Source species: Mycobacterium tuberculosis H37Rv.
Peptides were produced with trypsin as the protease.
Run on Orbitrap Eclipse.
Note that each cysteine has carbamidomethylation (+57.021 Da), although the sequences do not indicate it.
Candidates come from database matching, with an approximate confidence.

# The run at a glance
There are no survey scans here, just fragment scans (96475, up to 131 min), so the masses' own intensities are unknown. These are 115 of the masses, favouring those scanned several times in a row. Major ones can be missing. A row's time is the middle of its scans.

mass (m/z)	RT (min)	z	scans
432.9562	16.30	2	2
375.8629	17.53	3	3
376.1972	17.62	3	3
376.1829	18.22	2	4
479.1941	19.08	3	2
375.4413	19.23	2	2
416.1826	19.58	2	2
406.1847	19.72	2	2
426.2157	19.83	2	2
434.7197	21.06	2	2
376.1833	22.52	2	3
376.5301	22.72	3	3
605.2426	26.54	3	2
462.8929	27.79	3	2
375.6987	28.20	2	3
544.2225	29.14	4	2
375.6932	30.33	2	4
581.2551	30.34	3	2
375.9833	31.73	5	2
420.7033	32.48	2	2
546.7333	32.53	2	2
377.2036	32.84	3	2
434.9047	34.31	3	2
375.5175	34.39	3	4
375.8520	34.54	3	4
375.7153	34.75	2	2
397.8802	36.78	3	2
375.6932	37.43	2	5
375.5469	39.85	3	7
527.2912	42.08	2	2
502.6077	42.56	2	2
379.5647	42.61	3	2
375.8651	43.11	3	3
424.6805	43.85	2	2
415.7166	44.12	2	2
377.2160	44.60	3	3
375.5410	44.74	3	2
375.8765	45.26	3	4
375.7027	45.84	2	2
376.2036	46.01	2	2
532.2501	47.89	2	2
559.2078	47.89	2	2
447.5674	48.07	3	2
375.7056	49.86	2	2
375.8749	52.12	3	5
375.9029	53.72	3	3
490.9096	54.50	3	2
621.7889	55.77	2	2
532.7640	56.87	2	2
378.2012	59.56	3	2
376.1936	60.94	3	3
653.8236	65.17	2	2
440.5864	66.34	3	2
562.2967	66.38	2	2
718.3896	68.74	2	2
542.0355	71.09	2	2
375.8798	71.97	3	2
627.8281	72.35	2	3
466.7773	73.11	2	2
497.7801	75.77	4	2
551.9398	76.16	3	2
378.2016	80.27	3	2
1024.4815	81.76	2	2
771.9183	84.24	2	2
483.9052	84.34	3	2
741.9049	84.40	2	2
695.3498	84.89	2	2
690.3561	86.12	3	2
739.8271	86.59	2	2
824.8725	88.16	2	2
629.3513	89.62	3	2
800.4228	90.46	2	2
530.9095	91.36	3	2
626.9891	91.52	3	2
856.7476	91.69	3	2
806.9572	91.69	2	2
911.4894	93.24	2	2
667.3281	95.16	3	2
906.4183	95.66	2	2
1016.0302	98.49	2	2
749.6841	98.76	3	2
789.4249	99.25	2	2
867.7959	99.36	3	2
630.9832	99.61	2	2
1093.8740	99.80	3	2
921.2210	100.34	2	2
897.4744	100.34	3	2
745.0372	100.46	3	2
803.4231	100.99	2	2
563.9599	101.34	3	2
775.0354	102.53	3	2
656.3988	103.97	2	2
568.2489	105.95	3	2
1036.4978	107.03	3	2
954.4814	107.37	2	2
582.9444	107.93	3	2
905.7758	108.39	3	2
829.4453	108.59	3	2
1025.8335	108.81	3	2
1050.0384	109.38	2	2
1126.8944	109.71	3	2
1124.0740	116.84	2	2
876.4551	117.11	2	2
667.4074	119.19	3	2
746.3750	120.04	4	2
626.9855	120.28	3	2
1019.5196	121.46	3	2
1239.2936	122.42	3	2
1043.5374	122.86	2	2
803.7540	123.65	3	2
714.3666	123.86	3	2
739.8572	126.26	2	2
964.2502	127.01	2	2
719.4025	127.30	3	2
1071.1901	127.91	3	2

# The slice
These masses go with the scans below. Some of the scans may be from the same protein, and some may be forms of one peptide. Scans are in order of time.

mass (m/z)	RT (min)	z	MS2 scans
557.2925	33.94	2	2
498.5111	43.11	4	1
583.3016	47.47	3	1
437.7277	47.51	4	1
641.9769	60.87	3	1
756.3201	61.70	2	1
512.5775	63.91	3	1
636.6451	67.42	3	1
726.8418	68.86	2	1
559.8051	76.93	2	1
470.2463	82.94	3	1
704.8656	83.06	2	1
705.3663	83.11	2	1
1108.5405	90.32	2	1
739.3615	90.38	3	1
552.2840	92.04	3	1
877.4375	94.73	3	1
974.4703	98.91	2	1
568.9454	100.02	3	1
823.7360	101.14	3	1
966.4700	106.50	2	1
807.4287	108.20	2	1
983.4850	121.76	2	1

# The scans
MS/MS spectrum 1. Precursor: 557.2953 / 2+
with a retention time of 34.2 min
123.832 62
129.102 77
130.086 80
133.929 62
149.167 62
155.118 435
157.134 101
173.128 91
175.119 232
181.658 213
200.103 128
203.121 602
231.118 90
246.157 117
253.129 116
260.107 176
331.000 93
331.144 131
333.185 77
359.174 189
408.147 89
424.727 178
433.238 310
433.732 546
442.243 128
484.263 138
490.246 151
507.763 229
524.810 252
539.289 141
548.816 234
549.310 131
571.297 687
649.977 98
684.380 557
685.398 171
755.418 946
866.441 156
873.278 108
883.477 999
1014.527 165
Best candidate: VMQALSHTAR - firm
Annotation:
175.119	y1
246.157	y2
484.263	y4
571.297	y5
684.380	y6
755.418	y7
883.477	y8
442.243	y8++
1014.527	y9
507.763	y9++
231.118	b2
359.174	b3
866.441	y8-NH3
433.238	y8-H2O++
433.732	y8-NH3++
203.121	a2
200.103	QA internal
260.107	MQ internal
331.144	MQA internal

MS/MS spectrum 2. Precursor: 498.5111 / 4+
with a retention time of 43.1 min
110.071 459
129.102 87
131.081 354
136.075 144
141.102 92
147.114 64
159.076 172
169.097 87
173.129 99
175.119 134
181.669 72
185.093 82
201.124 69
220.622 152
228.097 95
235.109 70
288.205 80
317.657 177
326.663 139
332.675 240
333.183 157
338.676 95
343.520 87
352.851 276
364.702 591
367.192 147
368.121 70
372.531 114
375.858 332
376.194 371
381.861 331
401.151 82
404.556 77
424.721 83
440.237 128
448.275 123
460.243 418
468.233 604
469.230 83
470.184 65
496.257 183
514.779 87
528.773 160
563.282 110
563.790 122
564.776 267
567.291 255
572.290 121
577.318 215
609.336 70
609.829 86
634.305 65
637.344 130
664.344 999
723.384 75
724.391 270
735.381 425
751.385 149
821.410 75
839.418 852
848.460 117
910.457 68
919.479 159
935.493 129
Best candidate: SRSHPSVPAHSIAPAYTGR - firm
Annotation:
175.119	y1
496.257	y4
567.291	y5
664.344	y6
332.675	y6++
735.381	y7
848.460	y8
935.493	y9
468.233	b4
326.663	b6++
751.385	b7
376.194	b7++
424.721	b8++
919.479	b9
460.243	b9++
528.773	b10++
352.851	b10+++
572.290	b11++
381.861	b11+++
563.790	y11-NH3++
634.305	b6-H2O
317.657	b6-H2O++
367.192	b7-H2O++
563.282	b11-H2O++
821.410	b16-NH3++
440.237	a4
141.102	PA-CO internal
169.097	PA internal
173.129	SI-CO internal
185.093	PS internal
201.124	SI internal
235.109	AY internal
110.071	H immonium
136.075	Y immonium
Probable second peptide in the scan: SADFETTVK (2+, m/z 499.25): y1 147.114, b2 159.076, y4 448.275, y5 577.318, y6 724.391, y7 839.418, y8 910.457

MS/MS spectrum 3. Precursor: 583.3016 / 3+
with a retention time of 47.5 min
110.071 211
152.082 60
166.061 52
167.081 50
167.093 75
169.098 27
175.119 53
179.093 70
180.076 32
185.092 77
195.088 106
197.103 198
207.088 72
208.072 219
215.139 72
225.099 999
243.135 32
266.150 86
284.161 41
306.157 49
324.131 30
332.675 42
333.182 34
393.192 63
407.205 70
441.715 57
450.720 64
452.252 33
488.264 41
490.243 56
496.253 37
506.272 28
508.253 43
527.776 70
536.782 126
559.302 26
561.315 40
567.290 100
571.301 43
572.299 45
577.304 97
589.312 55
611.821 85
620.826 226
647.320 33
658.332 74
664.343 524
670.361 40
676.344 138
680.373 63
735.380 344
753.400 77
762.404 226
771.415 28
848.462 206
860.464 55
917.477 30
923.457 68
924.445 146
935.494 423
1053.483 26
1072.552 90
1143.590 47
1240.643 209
Relative to scan 2, this peptide measures about 243.13 Da lighter. Recurring here: that scan's y1, y4, y5, y6, y6++, y7, y8 and y9. Moved by the same mass, divided by the ion's charge: that scan's b4 to 225.099 (b2 here), b7 to 508.253 (b5 here), b9 to 676.344 (b7 here), b10++ to 407.205 (b8++ here), b11++ to 450.720 (b9++ here).
Best candidate: SHPSVPAHSIAPAYTGR - firm
Annotation:
175.119	y1
496.253	y4
567.290	y5
664.343	y6
332.675	y6++
735.380	y7
848.462	y8
935.494	y9
1072.552	y10
536.782	y10++
1143.590	y11
572.299	y11++
1240.643	y12
620.826	y12++
670.361	y13++
762.404	y15++
225.099	b2
508.253	b5
676.344	b7
407.205	b8++
450.720	b9++
647.320	y6-NH3
917.477	y9-H2O
527.776	y10-H2O++
611.821	y12-H2O++
753.400	y15-H2O++
207.088	b2-H2O
490.243	b5-H2O
658.332	b7-H2O
441.715	b9-H2O++
197.103	a2
577.304	precursor-H2O+++
167.081	PS-H2O internal
169.098	PA internal
185.092	PS internal
266.150	PSV-H2O internal
284.161	PSV internal
306.157	PAH internal
393.192	PAHS internal
452.252	PSVPA internal
506.272	PAHSI internal
589.312	PSVPAH internal
110.071	H immonium

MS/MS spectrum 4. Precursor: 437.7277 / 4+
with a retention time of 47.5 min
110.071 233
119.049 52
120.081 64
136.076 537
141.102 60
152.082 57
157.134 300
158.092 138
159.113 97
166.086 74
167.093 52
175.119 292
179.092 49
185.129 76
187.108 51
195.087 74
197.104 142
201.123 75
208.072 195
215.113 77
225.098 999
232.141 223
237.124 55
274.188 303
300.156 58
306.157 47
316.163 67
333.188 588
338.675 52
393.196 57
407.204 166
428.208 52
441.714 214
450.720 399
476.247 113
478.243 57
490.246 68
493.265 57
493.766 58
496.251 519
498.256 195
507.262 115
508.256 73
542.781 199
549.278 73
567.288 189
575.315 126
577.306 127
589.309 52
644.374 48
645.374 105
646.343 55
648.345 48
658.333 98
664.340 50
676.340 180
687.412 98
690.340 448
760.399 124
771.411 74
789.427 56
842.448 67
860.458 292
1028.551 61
The same neutral mass as scan 3, at another charge and at about the same time. Recurring here: that scan's b5, b7, b8++, b9++, y1, y4, y5 and y6.
Best candidate: SHPSVPAHSIAPAYTGR - firm
Annotation:
175.119	y1
232.141	y2
333.188	y3
496.251	y4
567.288	y5
664.340	y6
225.098	b2
508.256	b5
676.340	b7
338.675	b7++
407.204	b8++
450.720	b9++
507.262	b10++
542.781	b11++
158.092	y1-NH3
215.113	y2-NH3
316.163	y3-NH3
478.243	y4-H2O
549.278	y5-H2O
490.246	b5-H2O
658.333	b7-H2O
441.714	b9-H2O++
498.256	b10-H2O++
197.104	a2
648.345	a7
159.113	SV-CO internal
187.108	SV internal
201.123	SI internal
306.157	PAH internal
577.306	PAHSIA internal
589.309	PSVPAH internal
110.071	H immonium
136.076	Y immonium
Probable second peptide in the scan: ALDVSDVR (2+, m/z 437.74): b2 185.129, y2 274.188, b3 300.156, y4 476.247, y5 575.315, y6 690.340

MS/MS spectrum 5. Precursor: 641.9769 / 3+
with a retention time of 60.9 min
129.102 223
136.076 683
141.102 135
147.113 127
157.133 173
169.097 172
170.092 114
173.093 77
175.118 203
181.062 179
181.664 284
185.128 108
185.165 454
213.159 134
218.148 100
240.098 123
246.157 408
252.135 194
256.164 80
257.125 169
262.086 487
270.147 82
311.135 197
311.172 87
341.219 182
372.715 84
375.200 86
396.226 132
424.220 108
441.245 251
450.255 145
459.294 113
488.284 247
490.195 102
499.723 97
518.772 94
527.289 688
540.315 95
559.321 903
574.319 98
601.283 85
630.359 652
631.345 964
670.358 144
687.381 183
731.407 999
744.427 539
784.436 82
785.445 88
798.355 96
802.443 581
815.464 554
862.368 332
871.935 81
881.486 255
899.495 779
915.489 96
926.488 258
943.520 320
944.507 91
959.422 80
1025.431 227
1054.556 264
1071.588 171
Best candidate: NM(+15.99)IDKDEYPATAAIEAR - firm
Annotation:
175.118	y1
246.157	y2
375.200	y3
488.284	y4
559.321	y5
630.359	y6
731.407	y7
802.443	y8
899.495	y9
450.255	y9++
262.086	b2
490.195	b4
862.368	b7
1025.431	b8
784.436	y8-H2O
881.486	y9-H2O
441.245	y9-H2O++
311.172	b3-CH4SO
141.102	PA-CO internal
157.133	AI-CO internal
169.097	PA internal
173.093	AT internal
185.128	AI internal
252.135	PAT-H2O internal
256.164	AAI internal
270.147	PAT internal
136.076	Y immonium
Probable second peptide in the scan: LVQQAIGDQLAK (2+, m/z 642.37): y1 147.113, b2 213.159, y2 218.148, b3 341.219, y4 459.294, b5 540.315, y5 574.319, y6 631.345, y7 744.427, y8 815.464, y9 943.520, y10 1071.588

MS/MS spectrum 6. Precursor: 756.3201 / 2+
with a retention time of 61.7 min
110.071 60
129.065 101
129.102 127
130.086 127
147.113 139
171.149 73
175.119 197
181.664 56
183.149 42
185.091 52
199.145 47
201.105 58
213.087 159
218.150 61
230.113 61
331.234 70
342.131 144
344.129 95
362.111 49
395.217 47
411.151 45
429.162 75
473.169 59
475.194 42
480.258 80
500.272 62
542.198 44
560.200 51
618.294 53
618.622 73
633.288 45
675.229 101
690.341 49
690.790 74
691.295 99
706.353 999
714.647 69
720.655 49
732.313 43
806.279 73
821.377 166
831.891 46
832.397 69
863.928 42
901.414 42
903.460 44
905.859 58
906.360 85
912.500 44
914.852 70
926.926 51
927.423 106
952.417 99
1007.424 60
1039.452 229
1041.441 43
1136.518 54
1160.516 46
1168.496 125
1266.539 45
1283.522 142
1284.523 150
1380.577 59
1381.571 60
Best candidate: MPDESMDPEAAYR - good
Annotation:
175.119	y1
480.258	y4
706.353	y6
821.377	y7
952.417	y8
1039.452	y9
1168.496	y10
1283.522	y11
1380.577	y12
690.790	y12++
344.129	b3
473.169	b4
560.200	b5
806.279	b7
542.198	b5-H2O
201.105	a2
185.091	PD-CO internal
213.087	PD internal
342.131	PDE internal
429.162	PDES internal
675.229	PDESMD internal
691.295	y12++ isotope
1284.523	y11 isotope
1381.571	y12 isotope

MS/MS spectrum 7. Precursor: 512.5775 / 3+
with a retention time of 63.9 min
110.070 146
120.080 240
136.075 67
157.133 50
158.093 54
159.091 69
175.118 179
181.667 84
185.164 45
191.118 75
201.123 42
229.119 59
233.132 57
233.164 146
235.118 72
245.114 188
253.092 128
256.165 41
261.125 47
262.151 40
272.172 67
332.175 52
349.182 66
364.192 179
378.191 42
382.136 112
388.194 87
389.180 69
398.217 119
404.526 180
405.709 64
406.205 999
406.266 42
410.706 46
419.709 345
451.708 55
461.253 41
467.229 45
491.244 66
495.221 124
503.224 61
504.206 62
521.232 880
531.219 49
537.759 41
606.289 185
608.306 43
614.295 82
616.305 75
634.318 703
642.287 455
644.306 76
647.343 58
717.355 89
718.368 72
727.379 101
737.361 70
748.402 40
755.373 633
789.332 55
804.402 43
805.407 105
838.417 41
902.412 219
Best candidate: FIHDELM(+15.99)LDGSSR - firm
Annotation:
175.118	y1
262.151	y2
349.182	y3
406.205	y4
521.232	y5
634.318	y6
398.217	b3
642.287	b5
755.373	b6
378.191	b6++
902.412	b7
451.708	b7++
158.093	y1-NH3
388.194	y4-H2O
389.180	y4-NH3
503.224	y5-H2O
504.206	y5-NH3
616.305	y6-H2O
717.355	y7-CH4SO
737.361	b6-H2O
233.164	a2
614.295	a5
727.379	a6
491.244	precursor-CH4SO+++
201.123	LD-CO internal
229.119	LD internal
233.132	LM(+15.99)-CO internal
253.092	HD internal
261.125	LM(+15.99) internal
382.136	HDE internal
495.221	IHDE internal
110.070	H immonium
120.080	F immonium

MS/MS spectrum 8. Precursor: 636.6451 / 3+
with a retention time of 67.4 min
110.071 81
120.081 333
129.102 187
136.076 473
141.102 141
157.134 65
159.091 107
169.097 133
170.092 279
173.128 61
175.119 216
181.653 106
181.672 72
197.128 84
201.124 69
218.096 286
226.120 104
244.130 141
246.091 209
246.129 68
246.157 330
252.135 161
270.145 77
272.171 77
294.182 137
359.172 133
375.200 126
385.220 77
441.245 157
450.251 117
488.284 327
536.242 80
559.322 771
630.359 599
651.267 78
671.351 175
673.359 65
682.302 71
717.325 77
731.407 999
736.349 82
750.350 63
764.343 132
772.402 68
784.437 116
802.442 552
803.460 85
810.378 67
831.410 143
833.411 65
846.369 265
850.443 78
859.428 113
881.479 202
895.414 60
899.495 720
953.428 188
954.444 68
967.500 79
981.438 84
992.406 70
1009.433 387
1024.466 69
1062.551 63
Compared with scan 5, the neutral mass is about 16.00 Da lighter. Recurring here: scan 5's y3, y4, y5, y6, y7, y8, y9 and y9++. Moved by the same mass: that scan's b2 to 246.091, b7 to 846.369, b8 to 1009.433.
Best candidate: NMIDKDEYPATAAIEAR - firm
Annotation:
175.119	y1
246.157	y2
375.200	y3
488.284	y4
559.322	y5
630.359	y6
731.407	y7
802.442	y8
899.495	y9
450.251	y9++
1062.551	y10
246.091	b2
359.172	b3
717.325	b6
846.369	b7
1009.433	b8
784.437	y8-H2O
881.479	y9-H2O
441.245	y9-H2O++
992.406	b8-NH3
218.096	a2
981.438	a8
141.102	PA-CO internal
169.097	PA internal
244.130	DK internal
252.135	PAT-H2O internal
270.145	PAT internal
136.076	Y immonium

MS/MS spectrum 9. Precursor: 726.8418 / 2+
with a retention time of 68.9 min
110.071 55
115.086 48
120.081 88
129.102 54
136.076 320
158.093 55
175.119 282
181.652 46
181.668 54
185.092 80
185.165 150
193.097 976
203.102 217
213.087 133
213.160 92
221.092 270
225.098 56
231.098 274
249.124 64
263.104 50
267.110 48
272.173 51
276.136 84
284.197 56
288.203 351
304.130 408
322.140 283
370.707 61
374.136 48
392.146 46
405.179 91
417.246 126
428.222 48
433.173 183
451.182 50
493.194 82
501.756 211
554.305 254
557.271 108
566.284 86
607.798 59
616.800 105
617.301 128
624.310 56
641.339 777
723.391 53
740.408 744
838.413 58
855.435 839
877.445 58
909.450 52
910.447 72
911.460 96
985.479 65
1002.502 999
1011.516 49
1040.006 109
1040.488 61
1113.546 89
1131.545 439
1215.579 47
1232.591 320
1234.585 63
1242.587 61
Best candidate: GYTEFDVSHELR - firm
Annotation:
175.119	y1
288.203	y2
417.246	y3
554.305	y4
641.339	y5
740.408	y6
370.707	y6++
855.435	y7
428.222	y7++
1002.502	y8
501.756	y8++
1131.545	y9
1232.591	y10
616.800	y10++
221.092	b2
322.140	b3
451.182	b4
158.093	y1-NH3
624.310	y5-NH3
838.413	y7-NH3
985.479	y8-NH3
557.271	y9-H2O++
607.798	y10-H2O++
304.130	b3-H2O
433.173	b4-H2O
193.097	a2
203.102	TE-CO internal
213.087	TE-H2O internal
225.098	SH internal
231.098	TE internal
263.104	FD internal
267.110	HE internal
374.136	EFD-H2O internal
392.146	EFD internal
493.194	TEFD internal
110.071	H immonium
120.081	F immonium
136.076	Y immonium
617.301	y10++ isotope

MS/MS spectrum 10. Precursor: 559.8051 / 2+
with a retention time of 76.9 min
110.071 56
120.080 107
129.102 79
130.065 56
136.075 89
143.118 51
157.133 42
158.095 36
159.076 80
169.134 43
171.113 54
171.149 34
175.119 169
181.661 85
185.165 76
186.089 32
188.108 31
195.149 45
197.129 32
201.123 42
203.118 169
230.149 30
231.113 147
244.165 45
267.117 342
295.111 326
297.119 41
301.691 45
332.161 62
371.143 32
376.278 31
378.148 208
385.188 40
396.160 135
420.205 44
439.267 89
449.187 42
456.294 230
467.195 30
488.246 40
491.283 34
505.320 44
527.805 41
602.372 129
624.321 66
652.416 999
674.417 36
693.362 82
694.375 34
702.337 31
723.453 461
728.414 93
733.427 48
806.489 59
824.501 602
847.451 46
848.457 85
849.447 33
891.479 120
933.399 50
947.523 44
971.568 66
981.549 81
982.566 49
Best candidate: M(+15.99)FTAPVPALR - firm
Annotation:
175.119	y1
456.294	y4
652.416	y6
723.453	y7
824.501	y8
971.568	y9
295.111	b2
396.160	b3
467.195	b4
158.095	y1-NH3
439.267	y4-NH3
806.489	y8-H2O
231.113	b2-CH4SO
332.161	b3-CH4SO
378.148	b3-H2O
449.187	b4-H2O
267.117	a2
527.805	precursor-CH4SO++
169.134	PV-CO internal
197.129	PV internal
120.080	F immonium

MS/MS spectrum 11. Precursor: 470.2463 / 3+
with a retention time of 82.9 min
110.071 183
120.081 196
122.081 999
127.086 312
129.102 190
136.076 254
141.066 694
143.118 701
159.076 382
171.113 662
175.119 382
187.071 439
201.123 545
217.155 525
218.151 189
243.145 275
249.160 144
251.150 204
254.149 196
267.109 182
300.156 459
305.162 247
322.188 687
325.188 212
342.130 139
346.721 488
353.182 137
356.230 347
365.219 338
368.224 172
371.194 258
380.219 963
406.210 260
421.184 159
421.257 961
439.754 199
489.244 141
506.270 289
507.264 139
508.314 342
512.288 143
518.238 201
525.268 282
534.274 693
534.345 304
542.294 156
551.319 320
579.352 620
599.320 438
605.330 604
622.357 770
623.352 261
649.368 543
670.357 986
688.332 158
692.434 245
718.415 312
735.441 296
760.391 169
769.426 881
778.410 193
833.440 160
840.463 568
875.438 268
Best candidate: GPEHLPEDLVFR - firm
Annotation:
175.119	y1
322.188	y2
421.257	y3
534.345	y4
649.368	y5
325.188	y5++
778.410	y6
421.184	b4
534.274	b5
305.162	y2-NH3
127.086	a2
506.270	a5
342.130	PED internal
110.071	H immonium
120.081	F immonium
Probable second peptide in the scan: VAVASFFAK (2+, m/z 470.27): b2 171.113, y2 218.151, y3 365.219, y4 512.288, y5 599.320, y6 670.357, y7 769.426, y8 840.463

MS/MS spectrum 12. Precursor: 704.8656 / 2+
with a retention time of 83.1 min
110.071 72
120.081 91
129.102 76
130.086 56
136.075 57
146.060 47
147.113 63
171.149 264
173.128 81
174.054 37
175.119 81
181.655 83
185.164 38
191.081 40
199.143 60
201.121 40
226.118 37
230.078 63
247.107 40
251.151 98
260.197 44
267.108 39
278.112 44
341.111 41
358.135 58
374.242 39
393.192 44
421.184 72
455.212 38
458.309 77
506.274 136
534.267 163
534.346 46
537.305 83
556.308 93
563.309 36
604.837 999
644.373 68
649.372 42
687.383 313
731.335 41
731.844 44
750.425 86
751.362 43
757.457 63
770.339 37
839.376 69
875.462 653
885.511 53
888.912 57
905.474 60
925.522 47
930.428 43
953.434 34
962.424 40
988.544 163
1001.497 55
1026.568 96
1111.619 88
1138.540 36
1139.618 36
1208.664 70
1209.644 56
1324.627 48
Same neutral mass as scan 11, at another charge and at about the same time. Recurring here: scan 11's b4, b5, y1, y4 and y5.
Best candidate: GPEHLPEDLVFR - firm
Annotation:
175.119	y1
534.346	y4
649.372	y5
875.462	y7
988.544	y8
563.309	y9++
421.184	b4
534.267	b5
506.274	a5
455.212	LPED internal
110.071	H immonium
120.081	F immonium
Probable second peptide in the scan: TVPPEQIADLAVR (2+, m/z 704.90): y4 458.309, y6 644.373, y7 757.457, y8 885.511, y10 1111.619, y11 1208.664

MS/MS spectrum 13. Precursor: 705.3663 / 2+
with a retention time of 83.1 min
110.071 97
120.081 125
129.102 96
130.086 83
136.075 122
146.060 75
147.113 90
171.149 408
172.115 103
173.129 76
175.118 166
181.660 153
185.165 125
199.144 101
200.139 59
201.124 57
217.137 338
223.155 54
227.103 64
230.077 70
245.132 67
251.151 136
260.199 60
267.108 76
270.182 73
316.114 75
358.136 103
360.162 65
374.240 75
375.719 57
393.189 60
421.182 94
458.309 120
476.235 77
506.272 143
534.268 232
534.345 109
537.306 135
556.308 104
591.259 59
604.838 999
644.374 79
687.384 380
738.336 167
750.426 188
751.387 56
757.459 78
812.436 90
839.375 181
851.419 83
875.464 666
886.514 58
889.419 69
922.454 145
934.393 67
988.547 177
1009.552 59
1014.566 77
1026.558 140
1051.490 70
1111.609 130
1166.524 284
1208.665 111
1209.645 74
Best candidate: GPEHLPEDLVFR isolated at M+1 - fair
Annotation:
175.118	y1
534.345	y4
875.464	y7
988.547	y8
421.182	b4
534.268	b5
393.189	a4
506.272	a5
110.071	H immonium
120.081	F immonium

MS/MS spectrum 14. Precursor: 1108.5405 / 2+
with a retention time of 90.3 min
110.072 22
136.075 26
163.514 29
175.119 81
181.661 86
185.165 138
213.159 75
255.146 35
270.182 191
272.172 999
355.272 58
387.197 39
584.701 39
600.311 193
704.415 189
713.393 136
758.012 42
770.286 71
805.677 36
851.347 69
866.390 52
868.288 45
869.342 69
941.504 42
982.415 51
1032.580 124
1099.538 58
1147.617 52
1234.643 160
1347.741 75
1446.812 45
Best candidate: EVDHCEVISDGSAIPVVSFR - good
Annotation:
175.119	y1
704.415	y6
1032.580	y10
1147.617	y11
1234.643	y12
1347.741	y13
1446.812	y14
770.286	b6
869.342	b7
982.415	b8
851.347	b7-H2O
1099.538	precursor-H2O++
110.072	H immonium
Probable second peptide in the scan: VIGLSTGSDDDDVEVIGGVDPR (2+, m/z 1108.04): b2 213.159, b3 270.182, y2 272.172, y3 387.197, y6 600.311, y7 713.393, y9 941.504

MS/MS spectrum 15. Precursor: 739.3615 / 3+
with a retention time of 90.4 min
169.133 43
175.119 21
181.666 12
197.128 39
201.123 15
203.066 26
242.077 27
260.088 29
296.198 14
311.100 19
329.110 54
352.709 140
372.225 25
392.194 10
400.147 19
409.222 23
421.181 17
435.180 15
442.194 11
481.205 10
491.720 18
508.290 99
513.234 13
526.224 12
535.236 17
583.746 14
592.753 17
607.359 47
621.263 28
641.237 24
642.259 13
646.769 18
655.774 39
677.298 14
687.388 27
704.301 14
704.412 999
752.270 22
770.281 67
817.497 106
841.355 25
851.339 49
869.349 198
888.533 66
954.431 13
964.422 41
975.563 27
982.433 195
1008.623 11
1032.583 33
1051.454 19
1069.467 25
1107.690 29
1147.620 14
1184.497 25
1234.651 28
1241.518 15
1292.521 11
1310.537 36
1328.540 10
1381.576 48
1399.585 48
The same neutral mass as scan 14, at another charge and at about the same time. Recurring here: scan 14's b6, b7, b8, y1, y6, y10, y11 and y12.
Best candidate: EVDHCEVISDGSAIPVVSFR - firm
Annotation:
175.119	y1
409.222	y3
508.290	y4
607.359	y5
704.412	y6
352.709	y6++
817.497	y7
888.533	y8
975.563	y9
1032.583	y10
1147.620	y11
1234.651	y12
481.205	b4
641.237	b5
770.281	b6
869.349	b7
435.180	b7++
982.433	b8
491.720	b8++
1069.467	b9
535.236	b9++
1184.497	b10
592.753	b10++
1241.518	b11
621.263	b11++
1328.540	b12
1399.585	b13
392.194	y3-NH3
687.388	y6-NH3
752.270	b6-H2O
851.339	b7-H2O
964.422	b8-H2O
1051.454	b9-H2O
583.746	b10-H2O++
1310.537	b12-H2O
655.774	b12-H2O++
1381.576	b13-H2O
201.123	a2
841.355	a7
169.133	PV-CO internal
197.128	PV internal
203.066	SD internal
242.077	SDG-H2O internal
260.088	SDG internal
296.198	PVV internal

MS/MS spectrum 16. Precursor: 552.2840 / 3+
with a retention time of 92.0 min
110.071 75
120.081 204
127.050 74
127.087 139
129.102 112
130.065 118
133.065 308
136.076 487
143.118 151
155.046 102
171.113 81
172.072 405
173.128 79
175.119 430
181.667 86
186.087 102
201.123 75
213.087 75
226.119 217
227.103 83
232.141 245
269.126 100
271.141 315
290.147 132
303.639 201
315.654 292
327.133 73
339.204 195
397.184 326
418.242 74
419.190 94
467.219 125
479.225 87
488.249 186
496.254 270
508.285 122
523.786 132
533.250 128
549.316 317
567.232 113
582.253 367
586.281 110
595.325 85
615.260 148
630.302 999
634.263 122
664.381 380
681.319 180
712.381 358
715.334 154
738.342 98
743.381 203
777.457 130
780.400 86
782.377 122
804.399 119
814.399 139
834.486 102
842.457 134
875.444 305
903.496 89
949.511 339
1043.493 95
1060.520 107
Best candidate: PGNQVVGQYYNFLR - firm
Annotation:
175.119	y1
549.316	y4
712.381	y5
875.444	y6
1060.520	y8
269.126	b3
397.184	b4
496.254	b5
595.325	b6
780.400	b8
418.242	y3-NH3
1043.493	y8-NH3
479.225	b5-NH3
127.087	a2
120.081	F immonium
136.076	Y immonium

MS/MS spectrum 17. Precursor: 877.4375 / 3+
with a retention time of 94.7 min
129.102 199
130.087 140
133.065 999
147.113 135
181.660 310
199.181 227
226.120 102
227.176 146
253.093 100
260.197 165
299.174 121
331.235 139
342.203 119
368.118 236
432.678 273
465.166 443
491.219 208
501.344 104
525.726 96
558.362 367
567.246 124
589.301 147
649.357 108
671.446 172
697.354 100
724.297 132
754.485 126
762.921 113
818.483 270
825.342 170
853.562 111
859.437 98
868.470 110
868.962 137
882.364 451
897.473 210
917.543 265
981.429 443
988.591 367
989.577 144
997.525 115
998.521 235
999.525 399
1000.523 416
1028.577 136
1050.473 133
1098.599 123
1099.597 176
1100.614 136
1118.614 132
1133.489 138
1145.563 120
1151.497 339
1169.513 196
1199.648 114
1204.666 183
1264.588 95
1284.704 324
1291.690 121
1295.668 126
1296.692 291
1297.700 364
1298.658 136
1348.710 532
Best candidate: DHDPTSATGVSTIGSSEAVM(+15.99)LGGLALK - firm
Annotation:
147.113	y1
260.197	y2
331.235	y3
501.344	y5
558.362	y6
671.446	y7
818.483	y8
917.543	y9
988.591	y10
1204.666	y12
1291.690	y13
1348.710	y14
253.093	b2
368.118	b3
465.166	b4
724.297	b7
825.342	b8
882.364	b9
981.429	b10
491.219	b10++
1169.513	b12
129.102	y1-H2O
130.087	y1-NH3
754.485	y8-CH4SO
1100.614	y11-NH3
432.678	b9-H2O++
525.726	b11-H2O++
1151.497	b12-H2O
1264.588	b13-H2O
299.174	GGLA internal

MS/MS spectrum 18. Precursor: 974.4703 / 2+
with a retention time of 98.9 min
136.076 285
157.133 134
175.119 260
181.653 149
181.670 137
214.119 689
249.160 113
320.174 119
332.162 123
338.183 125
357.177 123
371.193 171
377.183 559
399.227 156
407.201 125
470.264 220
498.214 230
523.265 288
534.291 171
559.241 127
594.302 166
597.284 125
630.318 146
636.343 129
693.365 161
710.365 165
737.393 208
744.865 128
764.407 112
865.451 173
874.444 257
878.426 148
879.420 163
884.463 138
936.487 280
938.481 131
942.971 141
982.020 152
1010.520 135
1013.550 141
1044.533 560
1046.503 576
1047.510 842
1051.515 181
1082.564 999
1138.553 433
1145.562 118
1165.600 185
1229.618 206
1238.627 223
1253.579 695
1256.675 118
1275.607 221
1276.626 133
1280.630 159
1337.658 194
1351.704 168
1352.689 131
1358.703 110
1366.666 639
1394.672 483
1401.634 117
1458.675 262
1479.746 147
Best candidate: VNYLGGDM(+15.99)PTFTLNFSR - firm
Annotation:
175.119	y1
523.265	y4
636.343	y5
737.393	y6
884.463	y7
1082.564	y9
1229.618	y10
1401.634	y12
1458.675	y13
214.119	b2
377.183	b3
1165.600	y10-CH4SO
1280.630	y11-CH4SO
1337.658	y12-CH4SO
1394.672	y13-CH4SO
136.076	Y immonium

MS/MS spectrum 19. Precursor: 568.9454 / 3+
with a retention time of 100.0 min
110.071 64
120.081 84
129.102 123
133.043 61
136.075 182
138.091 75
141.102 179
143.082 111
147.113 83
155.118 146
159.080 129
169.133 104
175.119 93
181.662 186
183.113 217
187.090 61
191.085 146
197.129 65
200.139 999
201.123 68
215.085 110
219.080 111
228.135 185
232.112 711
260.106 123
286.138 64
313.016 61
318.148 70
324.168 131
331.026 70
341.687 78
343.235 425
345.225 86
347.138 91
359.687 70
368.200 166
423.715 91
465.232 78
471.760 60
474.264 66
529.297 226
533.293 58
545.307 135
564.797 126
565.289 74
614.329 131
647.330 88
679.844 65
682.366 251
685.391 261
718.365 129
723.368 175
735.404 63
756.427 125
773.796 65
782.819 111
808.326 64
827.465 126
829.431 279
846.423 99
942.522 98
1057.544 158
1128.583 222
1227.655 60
Best candidate: CVSMVADLFHAEGLR - firm
Annotation:
175.119	y1
345.225	y3
474.264	y4
545.307	y5
682.366	y6
341.687	y6++
829.431	y7
942.522	y8
471.760	y8++
1057.544	y9
1128.583	y10
564.797	y10++
1227.655	y11
614.329	y11++
679.844	y12++
723.368	y13++
260.106	b2
347.138	b3
133.043	a1
232.112	a2
286.138	VAD internal
318.148	VSM internal
110.071	H immonium
120.081	F immonium

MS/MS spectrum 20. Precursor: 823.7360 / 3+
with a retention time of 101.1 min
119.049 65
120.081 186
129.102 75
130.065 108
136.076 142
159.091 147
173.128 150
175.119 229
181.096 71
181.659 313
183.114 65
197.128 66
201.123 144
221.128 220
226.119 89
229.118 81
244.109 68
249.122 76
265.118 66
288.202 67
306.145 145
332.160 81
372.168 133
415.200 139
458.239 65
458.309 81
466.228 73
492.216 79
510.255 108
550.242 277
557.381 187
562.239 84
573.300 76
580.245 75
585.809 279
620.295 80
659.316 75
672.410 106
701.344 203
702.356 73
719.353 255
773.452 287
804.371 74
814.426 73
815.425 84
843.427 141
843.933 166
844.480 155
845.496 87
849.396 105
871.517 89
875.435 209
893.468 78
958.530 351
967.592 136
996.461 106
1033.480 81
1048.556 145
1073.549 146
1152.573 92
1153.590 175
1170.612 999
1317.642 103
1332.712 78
Best candidate: TFGWQVPAYTM(+15.99)PDNATDVAVLR isolated at M+1 - firm
Annotation:
175.119	y1
288.202	y2
458.309	y4
557.381	y5
672.410	y6
773.452	y7
844.480	y8
958.530	y9
1073.549	y10
1170.612	y11
585.809	y11++
1317.642	y12
659.316	y12++
875.435	y16++
249.122	b2
306.145	b3
492.216	b4
719.353	b6
1153.590	y11-NH3
843.427	y16-CH4SO++
701.344	b6-H2O
1033.480	b9-NH3
221.128	a2
197.128	VP internal
244.109	GW internal
265.118	YT internal
332.160	PAY internal
372.168	GWQ internal
580.245	PAYTM(+15.99) internal
120.081	F immonium
136.076	Y immonium
159.091	W immonium
843.933	y16-CH4SO++ isotope

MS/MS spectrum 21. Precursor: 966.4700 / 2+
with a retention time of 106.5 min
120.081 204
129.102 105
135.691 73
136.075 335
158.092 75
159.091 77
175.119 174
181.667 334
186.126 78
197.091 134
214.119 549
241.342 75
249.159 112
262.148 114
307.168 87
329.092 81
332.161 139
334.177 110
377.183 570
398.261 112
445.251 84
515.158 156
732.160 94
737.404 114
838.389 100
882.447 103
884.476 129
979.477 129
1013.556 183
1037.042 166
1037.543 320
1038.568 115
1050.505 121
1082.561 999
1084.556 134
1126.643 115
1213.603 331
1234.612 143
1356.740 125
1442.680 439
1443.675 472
Against scan 18, this peptide measures about 16.00 Da lighter. The peaks in common include scan 18's b2, b3, y1, y6, y7 and y9. Shifted by that mass: scan 18's y10 to 1213.603, y13 to 1442.680.
Best candidate: VNYLGGDMPTFTLNFSR - firm
Annotation:
175.119	y1
262.148	y2
737.404	y6
884.476	y7
1082.561	y9
1213.603	y10
1442.680	y13
214.119	b2
377.183	b3
158.092	y1-NH3
197.091	b2-NH3
186.126	a2
334.177	YLG internal
120.081	F immonium
136.075	Y immonium
1443.675	y13 isotope

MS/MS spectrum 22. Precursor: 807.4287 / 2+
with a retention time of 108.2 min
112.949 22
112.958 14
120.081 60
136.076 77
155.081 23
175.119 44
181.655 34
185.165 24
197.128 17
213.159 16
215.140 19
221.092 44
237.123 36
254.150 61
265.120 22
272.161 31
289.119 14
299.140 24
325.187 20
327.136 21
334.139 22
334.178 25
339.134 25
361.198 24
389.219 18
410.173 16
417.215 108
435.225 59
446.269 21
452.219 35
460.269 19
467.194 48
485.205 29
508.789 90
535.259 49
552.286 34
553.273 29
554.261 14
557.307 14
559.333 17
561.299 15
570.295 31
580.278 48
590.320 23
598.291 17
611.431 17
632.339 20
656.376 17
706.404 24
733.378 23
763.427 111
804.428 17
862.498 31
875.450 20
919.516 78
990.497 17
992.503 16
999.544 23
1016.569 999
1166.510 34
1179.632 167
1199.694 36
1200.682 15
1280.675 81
Best candidate: YGLTYPGVGFVVWR - firm
Annotation:
175.119	y1
361.198	y2
460.269	y3
559.333	y4
706.404	y5
763.427	y6
862.498	y7
919.516	y8
1016.569	y9
508.789	y9++
1179.632	y10
590.320	y10++
1280.675	y11
221.092	b2
334.178	b3
435.225	b4
598.291	b5
999.544	y9-NH3
417.215	b4-H2O
580.278	b5-H2O
570.295	a5
155.081	PG internal
197.128	LT-H2O internal
215.140	LT internal
237.123	TY-CO internal
254.150	PGV internal
265.120	TY internal
272.161	GLT internal
557.307	PGVGFV internal
120.081	F immonium
136.076	Y immonium
Probable second peptide in the scan: VLEVDTANQVAVVQPGVALTDLDAATADTGLR (4+, m/z 806.43): b2 213.159, y4 446.269, y5 561.299, y6 632.339, y8 804.428

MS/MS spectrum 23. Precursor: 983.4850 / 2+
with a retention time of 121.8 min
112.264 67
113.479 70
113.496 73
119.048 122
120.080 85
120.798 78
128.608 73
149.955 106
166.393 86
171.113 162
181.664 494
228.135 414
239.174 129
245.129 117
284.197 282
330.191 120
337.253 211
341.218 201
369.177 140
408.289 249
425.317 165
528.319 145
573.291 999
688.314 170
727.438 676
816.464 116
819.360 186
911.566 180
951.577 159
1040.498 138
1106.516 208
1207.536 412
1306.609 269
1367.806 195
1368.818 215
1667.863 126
Best candidate: LNLATFVTTWMDPEAEK - good
Annotation:
573.291	y5
688.314	y6
819.360	y7
1207.536	y10
1306.609	y11
228.135	b2
341.218	b3
120.080	F immonium

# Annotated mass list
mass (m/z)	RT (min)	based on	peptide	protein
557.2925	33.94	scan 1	VMQALSHTAR	gadB
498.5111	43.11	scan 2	SRSHPSVPAHSIAPAYTGR	gadB
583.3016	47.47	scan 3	SHPSVPAHSIAPAYTGR	gadB
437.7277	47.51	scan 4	SHPSVPAHSIAPAYTGR	gadB
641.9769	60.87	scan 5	NM(+15.99)IDKDEYPATAAIEAR	gadB
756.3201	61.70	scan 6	MPDESMDPEAAYR	gadB
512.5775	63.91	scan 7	FIHDELM(+15.99)LDGSSR	gadB
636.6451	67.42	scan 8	NMIDKDEYPATAAIEAR	gadB
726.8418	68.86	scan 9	GYTEFDVSHELR	gadB
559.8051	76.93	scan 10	M(+15.99)FTAPVPALR	gadB
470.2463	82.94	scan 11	GPEHLPEDLVFR	gadB
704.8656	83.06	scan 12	GPEHLPEDLVFR	gadB
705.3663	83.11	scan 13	GPEHLPEDLVFR isolated at M+1 (uncertain)	gadB, if the peptide is right
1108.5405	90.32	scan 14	EVDHCEVISDGSAIPVVSFR	gadB
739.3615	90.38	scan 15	EVDHCEVISDGSAIPVVSFR	gadB
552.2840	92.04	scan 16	PGNQVVGQYYNFLR	gadB
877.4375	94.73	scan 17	DHDPTSATGVSTIGSSEAVM(+15.99)LGGLALK	gadB
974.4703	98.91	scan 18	VNYLGGDM(+15.99)PTFTLNFSR	gadB
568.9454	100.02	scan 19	CVSMVADLFHAEGLR	gadB
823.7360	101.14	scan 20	TFGWQVPAYTM(+15.99)PDNATDVAVLR isolated at M+1	gadB
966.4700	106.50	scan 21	VNYLGGDMPTFTLNFSR	gadB
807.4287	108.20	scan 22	YGLTYPGVGFVVWR	gadB
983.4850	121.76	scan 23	LNLATFVTTWMDPEAEK	gadB

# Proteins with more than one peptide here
- Scans 1, 2, 3, 4, 5, 6, 7, 8, 9, 10, 11, 12, 14, 15, 16, 17, 18, 19, 20, 21, 22 and 23: 17 peptides of Glutamate decarboxylase (gadB, I6YG46). These scans cover residues 2-73, 82-140, 278-334, 343-352, 360-379 and 385-418 of its 460 residues. Scan 13 may belong here too.